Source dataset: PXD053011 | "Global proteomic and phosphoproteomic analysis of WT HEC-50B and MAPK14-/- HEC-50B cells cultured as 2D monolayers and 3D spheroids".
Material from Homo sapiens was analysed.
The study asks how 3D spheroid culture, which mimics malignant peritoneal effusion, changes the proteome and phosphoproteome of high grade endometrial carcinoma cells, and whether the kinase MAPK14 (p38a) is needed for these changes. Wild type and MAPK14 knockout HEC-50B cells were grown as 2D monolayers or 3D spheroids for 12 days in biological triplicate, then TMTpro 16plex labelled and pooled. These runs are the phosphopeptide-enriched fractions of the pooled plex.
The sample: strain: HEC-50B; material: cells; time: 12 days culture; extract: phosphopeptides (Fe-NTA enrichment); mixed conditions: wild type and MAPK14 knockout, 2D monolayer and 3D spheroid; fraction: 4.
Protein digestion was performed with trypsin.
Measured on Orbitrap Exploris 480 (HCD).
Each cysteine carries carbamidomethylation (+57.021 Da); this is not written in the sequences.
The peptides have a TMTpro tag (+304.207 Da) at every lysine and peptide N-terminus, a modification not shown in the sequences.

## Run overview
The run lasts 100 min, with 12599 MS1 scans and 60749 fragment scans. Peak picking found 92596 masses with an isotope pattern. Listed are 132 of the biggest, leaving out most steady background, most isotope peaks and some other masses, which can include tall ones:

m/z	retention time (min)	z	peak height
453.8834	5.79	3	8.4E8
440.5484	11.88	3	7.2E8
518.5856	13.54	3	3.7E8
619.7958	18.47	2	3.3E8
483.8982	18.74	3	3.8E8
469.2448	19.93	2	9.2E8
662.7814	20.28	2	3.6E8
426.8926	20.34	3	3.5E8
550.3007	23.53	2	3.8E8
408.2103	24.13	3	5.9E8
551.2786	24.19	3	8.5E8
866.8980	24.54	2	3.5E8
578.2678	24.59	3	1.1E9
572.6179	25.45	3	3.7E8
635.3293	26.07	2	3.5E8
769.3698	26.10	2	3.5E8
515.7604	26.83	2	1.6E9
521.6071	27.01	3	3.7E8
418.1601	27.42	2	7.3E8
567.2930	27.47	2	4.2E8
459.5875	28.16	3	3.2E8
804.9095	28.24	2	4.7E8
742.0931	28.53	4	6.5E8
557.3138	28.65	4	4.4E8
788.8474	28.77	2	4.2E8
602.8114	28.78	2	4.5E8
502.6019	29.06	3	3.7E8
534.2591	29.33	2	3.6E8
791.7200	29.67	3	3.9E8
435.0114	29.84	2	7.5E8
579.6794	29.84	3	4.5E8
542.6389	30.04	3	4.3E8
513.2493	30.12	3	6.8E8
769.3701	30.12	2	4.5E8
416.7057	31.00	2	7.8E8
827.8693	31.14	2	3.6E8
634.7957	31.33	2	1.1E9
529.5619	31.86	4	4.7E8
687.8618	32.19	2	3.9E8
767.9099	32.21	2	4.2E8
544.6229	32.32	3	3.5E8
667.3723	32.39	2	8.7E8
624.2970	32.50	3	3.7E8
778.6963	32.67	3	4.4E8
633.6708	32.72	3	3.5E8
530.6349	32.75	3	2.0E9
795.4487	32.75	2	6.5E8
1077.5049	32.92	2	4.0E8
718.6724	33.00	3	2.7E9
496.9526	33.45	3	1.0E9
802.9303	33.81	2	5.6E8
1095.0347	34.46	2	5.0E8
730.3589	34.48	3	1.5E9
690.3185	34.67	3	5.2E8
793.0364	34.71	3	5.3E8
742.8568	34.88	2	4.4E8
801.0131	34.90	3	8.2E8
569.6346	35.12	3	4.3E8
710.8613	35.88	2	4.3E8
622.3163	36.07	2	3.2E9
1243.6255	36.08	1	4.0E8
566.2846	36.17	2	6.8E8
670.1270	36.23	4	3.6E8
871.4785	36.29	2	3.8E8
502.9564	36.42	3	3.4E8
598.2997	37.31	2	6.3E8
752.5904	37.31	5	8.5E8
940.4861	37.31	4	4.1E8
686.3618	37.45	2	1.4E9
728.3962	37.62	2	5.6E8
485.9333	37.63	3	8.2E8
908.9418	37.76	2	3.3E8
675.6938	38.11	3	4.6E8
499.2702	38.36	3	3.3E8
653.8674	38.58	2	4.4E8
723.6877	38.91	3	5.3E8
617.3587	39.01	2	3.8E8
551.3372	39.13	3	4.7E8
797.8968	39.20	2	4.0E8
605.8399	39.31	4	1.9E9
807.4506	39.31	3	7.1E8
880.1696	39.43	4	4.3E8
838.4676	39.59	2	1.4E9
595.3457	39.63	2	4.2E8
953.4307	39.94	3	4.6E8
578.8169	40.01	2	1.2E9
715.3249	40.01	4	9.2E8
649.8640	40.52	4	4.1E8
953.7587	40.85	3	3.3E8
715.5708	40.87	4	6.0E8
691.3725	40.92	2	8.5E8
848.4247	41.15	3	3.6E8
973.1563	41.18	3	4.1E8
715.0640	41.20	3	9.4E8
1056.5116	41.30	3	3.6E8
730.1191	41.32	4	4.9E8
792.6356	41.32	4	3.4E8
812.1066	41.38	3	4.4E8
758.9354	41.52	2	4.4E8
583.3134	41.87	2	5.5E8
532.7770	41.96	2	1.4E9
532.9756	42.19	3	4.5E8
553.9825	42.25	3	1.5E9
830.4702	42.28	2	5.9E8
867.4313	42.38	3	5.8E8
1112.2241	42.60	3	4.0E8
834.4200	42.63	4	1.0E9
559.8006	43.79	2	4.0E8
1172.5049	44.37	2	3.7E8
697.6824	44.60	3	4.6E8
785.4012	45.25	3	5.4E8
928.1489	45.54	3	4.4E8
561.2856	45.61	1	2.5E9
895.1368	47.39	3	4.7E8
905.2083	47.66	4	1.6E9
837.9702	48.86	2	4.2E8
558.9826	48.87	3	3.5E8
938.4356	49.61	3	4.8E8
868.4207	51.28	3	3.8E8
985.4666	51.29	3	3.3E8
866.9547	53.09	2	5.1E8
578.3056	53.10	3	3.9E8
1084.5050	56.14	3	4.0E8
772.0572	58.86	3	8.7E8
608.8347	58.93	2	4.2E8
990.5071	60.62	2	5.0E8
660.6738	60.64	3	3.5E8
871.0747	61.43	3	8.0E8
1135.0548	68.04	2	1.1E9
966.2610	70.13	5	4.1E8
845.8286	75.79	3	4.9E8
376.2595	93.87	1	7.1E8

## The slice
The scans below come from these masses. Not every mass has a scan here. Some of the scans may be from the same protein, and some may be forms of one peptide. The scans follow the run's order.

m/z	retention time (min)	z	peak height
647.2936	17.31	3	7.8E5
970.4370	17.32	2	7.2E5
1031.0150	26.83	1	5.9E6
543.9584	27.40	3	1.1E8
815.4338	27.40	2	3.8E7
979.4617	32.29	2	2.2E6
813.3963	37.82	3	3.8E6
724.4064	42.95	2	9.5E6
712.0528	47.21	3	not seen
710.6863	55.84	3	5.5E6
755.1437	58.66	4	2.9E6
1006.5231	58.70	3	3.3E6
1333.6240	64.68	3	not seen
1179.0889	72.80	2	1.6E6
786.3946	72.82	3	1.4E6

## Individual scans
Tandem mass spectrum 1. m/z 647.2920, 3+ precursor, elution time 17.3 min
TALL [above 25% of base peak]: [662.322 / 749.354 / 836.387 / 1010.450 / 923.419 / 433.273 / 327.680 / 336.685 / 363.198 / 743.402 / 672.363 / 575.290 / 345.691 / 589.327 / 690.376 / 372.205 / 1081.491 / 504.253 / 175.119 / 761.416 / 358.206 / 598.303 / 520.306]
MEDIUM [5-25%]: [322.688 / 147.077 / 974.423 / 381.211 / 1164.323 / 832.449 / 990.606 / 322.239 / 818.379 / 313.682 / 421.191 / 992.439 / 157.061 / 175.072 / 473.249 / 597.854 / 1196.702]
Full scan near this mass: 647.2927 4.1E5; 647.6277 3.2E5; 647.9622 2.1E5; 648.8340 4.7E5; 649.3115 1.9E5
ID: QSS(+79.97)TAASSSSSANSGAR (confidence 90%)
Assignments: 147.077 is int SS-CO, 157.061 is int SS-H2O, 175.072 is int SS, 175.119 is y1, 433.273 is b1, 504.253 is y5, 520.306 is b2, 575.290 is y6, 589.327 is b3-H3PO4, 662.322 is y7, 690.376 is b4-H3PO4, 749.354 is y8, 761.416 is b5-H3PO4, 818.379 is y9-H2O, 832.449 is b6-H3PO4, 836.387 is y9, 923.419 is y10, 992.439 is y11-H2O, 1010.450 is y11, 1081.491 is y12

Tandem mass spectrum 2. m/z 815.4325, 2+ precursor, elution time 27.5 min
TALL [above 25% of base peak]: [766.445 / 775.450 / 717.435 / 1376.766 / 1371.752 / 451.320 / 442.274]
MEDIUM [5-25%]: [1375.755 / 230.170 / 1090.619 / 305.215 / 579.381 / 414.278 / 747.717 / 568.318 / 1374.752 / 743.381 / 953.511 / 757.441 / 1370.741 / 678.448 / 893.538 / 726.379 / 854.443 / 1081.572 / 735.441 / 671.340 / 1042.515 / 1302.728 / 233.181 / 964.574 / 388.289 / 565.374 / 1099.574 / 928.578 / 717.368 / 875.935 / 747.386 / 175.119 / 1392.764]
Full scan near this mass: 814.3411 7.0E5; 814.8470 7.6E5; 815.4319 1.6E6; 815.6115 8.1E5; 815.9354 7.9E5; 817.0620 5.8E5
ID: HGS(+79.97)ASQVQK (confidence 99%)
Assignments: 305.215 is intact tag, 414.278 is a1, 442.274 is b1, 451.320 is y1, 568.318 is b3-H3PO4, 579.381 is y2, 678.448 is y3, 726.379 is b5-H3PO4, 766.445 is p-H3PO4^2, 854.443 is b6-H3PO4, 893.538 is y5, 953.511 is b7-H3PO4, 964.574 is y6, 1081.572 is b8-H3PO4, 1090.619 is y8-H3PO4

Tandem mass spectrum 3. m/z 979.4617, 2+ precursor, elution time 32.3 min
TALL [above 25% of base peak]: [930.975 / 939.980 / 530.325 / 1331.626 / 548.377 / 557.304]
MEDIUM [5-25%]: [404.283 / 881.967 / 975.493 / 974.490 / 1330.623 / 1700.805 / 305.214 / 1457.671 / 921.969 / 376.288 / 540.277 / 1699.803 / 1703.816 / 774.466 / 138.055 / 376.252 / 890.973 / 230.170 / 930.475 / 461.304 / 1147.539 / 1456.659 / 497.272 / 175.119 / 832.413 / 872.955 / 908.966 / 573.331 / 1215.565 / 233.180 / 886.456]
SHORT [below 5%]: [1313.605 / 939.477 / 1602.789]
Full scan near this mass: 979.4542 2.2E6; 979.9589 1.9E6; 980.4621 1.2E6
ID: VGS(+79.97)PSGDAASSTPPSTR (confidence 90%)
Assignments: 175.119 is y1, 305.214 is intact tag, 376.288 is a1, 404.283 is b1, 461.304 is b2, 530.325 is b3-H3PO4, 540.277 is y5-NH3, 557.304 is y5, 832.413 is y8, 886.456 is b7-H3PO4, 930.475 is p-H3PO4^2, 974.490 is y10, 975.493 is y10 13C, 1215.565 is y13-H2O, 1313.605 is y14-NH3, 1330.623 is y14, 1456.659 is y16-H3PO4

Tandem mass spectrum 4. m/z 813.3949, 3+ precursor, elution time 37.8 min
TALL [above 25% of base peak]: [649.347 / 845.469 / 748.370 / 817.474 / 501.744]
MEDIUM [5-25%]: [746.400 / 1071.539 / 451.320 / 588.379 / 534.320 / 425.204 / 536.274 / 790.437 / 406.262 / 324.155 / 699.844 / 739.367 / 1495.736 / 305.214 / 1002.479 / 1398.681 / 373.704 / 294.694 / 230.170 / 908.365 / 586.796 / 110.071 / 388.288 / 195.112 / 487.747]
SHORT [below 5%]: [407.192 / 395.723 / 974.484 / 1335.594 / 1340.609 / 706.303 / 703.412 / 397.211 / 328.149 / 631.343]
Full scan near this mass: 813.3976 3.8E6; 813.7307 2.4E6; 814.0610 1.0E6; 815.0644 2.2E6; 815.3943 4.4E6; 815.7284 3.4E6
ID: TQDPVPPETPS(+79.97)DSDHK (confidence 99%)
Assignments: 110.071 is immonium H, 195.112 is int PP, 294.694 is y2^2, 305.214 is intact tag, 324.155 is int PPE, 328.149 is int PET, 395.723 is y4^2, 406.262 is b1, 425.204 is int PPET, 451.320 is y1, 487.747 is y6-H3PO4^2, 534.320 is b2, 536.274 is y7-H3PO4^2, 586.796 is y8-H3PO4^2, 588.379 is y2, 631.343 is b3-H2O, 649.347 is b3, 699.844 is y10-H3PO4^2, 703.412 is y3, 746.400 is b4, 748.370 is y11-H3PO4^2, 790.437 is y4, 817.474 is a5, 845.469 is b5, 974.484 is y6-H3PO4, 1071.539 is y7-H3PO4, 1398.681 is y10-H3PO4, 1495.736 is y11-H3PO4

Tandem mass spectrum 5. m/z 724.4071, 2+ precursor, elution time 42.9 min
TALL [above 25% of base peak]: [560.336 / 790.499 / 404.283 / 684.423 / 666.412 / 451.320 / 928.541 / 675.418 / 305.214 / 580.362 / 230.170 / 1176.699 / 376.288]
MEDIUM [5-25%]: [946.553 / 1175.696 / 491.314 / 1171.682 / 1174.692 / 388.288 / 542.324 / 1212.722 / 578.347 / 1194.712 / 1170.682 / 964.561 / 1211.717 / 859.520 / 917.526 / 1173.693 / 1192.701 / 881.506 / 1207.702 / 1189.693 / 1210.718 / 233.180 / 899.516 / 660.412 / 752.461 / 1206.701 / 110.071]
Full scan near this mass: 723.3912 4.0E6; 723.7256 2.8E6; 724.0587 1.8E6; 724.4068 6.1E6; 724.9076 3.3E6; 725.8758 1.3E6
ID: VSS(+79.97)PIEK (confidence 99%)
Assignments: 305.214 is intact tag, 376.288 is a1, 404.283 is b1, 451.320 is y1, 491.314 is b2, 560.336 is b3-H3PO4, 580.362 is y2, 675.418 is p-H3PO4^2, 790.499 is y4, 859.520 is y5-H3PO4, 899.516 is b6-H3PO4, 946.553 is y6-H3PO4

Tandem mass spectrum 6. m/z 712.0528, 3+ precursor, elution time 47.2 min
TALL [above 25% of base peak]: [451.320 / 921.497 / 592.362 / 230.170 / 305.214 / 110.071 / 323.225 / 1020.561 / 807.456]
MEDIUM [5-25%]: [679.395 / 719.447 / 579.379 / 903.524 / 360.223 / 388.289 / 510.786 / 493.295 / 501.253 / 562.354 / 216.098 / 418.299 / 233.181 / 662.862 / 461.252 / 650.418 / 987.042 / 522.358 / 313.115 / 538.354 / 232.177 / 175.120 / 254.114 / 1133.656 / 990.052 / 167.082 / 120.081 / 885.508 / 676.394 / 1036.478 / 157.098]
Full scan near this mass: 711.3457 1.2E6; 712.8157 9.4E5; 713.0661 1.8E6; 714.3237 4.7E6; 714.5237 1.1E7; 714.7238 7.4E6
ID: TSVSQNVIPSS(+79.97)AQK (confidence 80%); alternatively TSVSQNVIPS(+79.97)SAQK (confidence 20%)
Same sequence; the site is what is uncertain.
Assignments for the leading candidate: 216.098 is int SQ, 305.214 is intact tag, 360.223 is y4-H3PO4^2, 451.320 is y1, 493.295 is b2, 501.253 is y6^2, 562.354 is y2-NH3, 579.379 is y2, 592.362 is b3, 650.418 is y3, 679.395 is b4, 807.456 is b5, 903.524 is y6-H3PO4, 921.497 is b6, 1020.561 is b7, 1133.656 is b8

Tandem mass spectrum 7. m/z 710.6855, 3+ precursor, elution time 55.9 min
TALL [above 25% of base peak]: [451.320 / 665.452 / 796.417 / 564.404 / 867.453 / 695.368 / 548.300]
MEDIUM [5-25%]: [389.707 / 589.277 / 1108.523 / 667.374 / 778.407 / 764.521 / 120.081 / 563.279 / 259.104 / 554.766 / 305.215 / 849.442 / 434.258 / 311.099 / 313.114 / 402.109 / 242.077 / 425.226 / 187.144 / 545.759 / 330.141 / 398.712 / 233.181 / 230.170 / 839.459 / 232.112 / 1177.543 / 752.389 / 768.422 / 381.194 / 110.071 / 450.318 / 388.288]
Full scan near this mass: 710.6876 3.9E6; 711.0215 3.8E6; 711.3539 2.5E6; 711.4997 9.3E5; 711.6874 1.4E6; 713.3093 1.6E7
ID: ENFTAGS(+79.97)DCVTLK (confidence 99%)
Assignments: 120.081 is immonium F, 305.215 is intact tag, 434.258 is b1, 451.320 is y1, 548.300 is b2, 564.404 is y2, 665.452 is y3, 667.374 is a3, 695.368 is b3, 764.521 is y4, 768.422 is a4, 778.407 is b4-H2O, 796.417 is b4, 839.459 is a5, 849.442 is b5-H2O, 867.453 is b5, 1108.523 is b8-H3PO4

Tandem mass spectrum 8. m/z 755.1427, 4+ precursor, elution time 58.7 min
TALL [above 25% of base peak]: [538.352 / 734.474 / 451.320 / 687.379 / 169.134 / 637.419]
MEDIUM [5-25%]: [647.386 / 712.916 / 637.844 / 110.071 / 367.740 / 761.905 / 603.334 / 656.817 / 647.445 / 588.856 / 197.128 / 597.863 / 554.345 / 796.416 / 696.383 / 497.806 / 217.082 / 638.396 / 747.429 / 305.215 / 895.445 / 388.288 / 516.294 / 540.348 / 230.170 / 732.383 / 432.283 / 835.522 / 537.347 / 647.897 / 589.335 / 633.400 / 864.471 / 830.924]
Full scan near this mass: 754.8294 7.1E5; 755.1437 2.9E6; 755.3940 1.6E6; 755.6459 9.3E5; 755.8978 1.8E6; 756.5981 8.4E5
ID: KGS(+79.97)MISVMSSEGNADTPVSK (confidence 99%)
Assignments: 169.134 is int PV-CO, 197.128 is int PV, 217.082 is int SE, 305.215 is intact tag, 367.740 is y4^2, 432.283 is b3-H3PO4^2, 451.320 is y1, 497.806 is b4-H3PO4^2, 538.352 is y2, 554.345 is b5-H3PO4^2, 597.863 is b6-H3PO4^2, 603.334 is b5^2, 637.419 is y3, 637.844 is b6-H2O^2, 687.379 is b7-H2O^2, 696.383 is b7^2, 712.916 is b8-H3PO4^2, 734.474 is y4, 761.905 is b8^2, 796.416 is b9-H2O^2, 835.522 is y5, 864.471 is b11-H3PO4^2

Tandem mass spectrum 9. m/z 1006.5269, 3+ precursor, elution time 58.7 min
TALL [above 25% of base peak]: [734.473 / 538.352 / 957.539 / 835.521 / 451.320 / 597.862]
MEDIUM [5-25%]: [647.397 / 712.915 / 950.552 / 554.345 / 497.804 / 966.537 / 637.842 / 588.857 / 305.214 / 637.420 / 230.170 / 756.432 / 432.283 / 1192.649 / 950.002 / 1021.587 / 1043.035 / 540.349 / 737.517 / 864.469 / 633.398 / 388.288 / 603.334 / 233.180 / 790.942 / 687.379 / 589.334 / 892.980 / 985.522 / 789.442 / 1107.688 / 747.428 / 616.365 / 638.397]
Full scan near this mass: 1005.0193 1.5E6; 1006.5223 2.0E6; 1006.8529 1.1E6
Same neutral mass as scan 8, in a different charge state and at about the same time. Shared peaks include scan 8's b5^2, y1, y2, y3, y4 and y5.
ID: KGS(+79.97)MISVMSSEGNADTPVSK (confidence 99%)
Assignments: 305.214 is intact tag, 432.283 is b3-H3PO4^2, 451.320 is y1, 497.804 is b4-H3PO4^2, 538.352 is y2, 554.345 is b5-H3PO4^2, 597.862 is b6-H3PO4^2, 603.334 is b5^2, 637.420 is y3, 637.842 is b6-H2O^2, 647.397 is b7-H3PO4^2, 687.379 is b7-H2O^2, 712.915 is b8-H3PO4^2, 734.473 is y4, 737.517 is b1, 756.432 is b9-H3PO4^2, 835.521 is y5, 864.469 is b11-H3PO4^2, 892.980 is b12-H3PO4^2, 950.002 is b13-H3PO4^2, 950.552 is y6, 985.522 is b14-H3PO4^2, 1021.587 is y7, 1043.035 is b15-H3PO4^2, 1107.688 is b5-H3PO4, 1192.649 is y9

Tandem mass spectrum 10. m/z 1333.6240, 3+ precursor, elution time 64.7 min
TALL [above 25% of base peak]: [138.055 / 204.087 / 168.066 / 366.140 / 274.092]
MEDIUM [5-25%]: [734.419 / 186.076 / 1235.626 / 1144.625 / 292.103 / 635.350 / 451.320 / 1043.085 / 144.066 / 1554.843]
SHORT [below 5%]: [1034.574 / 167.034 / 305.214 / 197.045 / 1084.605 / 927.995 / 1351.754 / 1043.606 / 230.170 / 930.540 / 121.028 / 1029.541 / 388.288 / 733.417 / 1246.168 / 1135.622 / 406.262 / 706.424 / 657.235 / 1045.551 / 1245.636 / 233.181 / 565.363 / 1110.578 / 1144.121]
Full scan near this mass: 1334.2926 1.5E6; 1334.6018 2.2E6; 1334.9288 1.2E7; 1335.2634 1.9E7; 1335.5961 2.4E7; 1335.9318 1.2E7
ID: CGLVPVLAENYN(+1913.68)K (confidence 90%)
Assignments: 138.055 is ox HexNAc fragment, 144.066 is ox HexNAc fragment, 168.066 is ox HexNAc-2H2O, 186.076 is ox HexNAc-H2O, 204.087 is ox HexNAc, 274.092 is ox NeuAc-H2O, 292.103 is ox NeuAc, 305.214 is intact tag, 366.140 is ox HexHexNAc, 451.320 is y1, 565.363 is y2, 635.350 is b3, 657.235 is ox HexHexNAcNeuAc, 706.424 is a4, 734.419 is b4, 930.540 is b6, 1043.085 is Y0^2, 1144.625 is Y1^2, 1246.168 is Y2^2, 1351.754 is y9

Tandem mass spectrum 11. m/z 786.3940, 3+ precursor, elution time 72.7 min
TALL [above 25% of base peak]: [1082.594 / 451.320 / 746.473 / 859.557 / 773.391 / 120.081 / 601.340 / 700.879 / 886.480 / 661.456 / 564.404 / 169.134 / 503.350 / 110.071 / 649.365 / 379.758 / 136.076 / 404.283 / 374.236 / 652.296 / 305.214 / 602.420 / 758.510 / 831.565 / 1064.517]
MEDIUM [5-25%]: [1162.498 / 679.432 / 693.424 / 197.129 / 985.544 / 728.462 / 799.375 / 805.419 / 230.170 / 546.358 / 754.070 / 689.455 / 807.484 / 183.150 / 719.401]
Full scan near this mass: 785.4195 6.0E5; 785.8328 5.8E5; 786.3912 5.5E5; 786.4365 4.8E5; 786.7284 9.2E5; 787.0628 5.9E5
ID: S(+79.97)PTFSEELPVLGDGQQLR (confidence 90%)
Assignments: 120.081 is immonium F, 305.214 is intact tag, 601.340 is y5, 652.296 is b3-H2O, 719.401 is b4-H3PO4, 773.391 is y7, 799.375 is b4-H2O, 886.480 is y8, 985.544 is y9, 1064.517 is b7-H3PO4, 1082.594 is y10, 1162.498 is b7

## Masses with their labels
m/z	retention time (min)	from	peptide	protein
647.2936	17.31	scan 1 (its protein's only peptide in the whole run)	QSS(+79.97)TAASSSSSANSGAR	SHISA2 (rests on one peptide)
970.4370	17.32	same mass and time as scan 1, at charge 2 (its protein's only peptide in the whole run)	QSS(+79.97)TAASSSSSANSGAR	SHISA2 (rests on one peptide)
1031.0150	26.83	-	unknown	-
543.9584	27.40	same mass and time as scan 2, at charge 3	HGS(+79.97)ASQVQK	NF1
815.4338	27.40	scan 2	HGS(+79.97)ASQVQK	NF1
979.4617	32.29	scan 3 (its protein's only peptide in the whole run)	VGS(+79.97)PSGDAASSTPPSTR	POLM (rests on one peptide)
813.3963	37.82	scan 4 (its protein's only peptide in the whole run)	TQDPVPPETPS(+79.97)DSDHK	MED19 (rests on one peptide)
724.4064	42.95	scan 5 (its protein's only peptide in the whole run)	VSS(+79.97)PIEK	PPP2R3A (rests on one peptide)
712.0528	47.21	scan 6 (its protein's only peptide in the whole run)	TSVSQNVIPSS(+79.97)AQK (site uncertain)	CENPC (rests on one peptide)
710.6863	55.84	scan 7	ENFTAGS(+79.97)DCVTLK	FAM110C
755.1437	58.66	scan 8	KGS(+79.97)MISVMSSEGNADTPVSK	NF1
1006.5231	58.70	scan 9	KGS(+79.97)MISVMSSEGNADTPVSK	NF1
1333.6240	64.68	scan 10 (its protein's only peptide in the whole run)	CGLVPVLAENYN(+1913.68)K	TF (rests on one peptide)
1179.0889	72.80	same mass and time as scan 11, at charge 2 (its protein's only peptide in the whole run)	S(+79.97)PTFSEELPVLGDGQQLR	SPICE1 (rests on one peptide)
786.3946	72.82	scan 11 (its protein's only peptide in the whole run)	S(+79.97)PTFSEELPVLGDGQQLR	SPICE1 (rests on one peptide)

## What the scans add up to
- Scans 2, 8 and 9: 2 peptides of Neurofibromin (NF1, P21359). These scans cover residues 874-893 and 2815-2823 of its 2839 residues.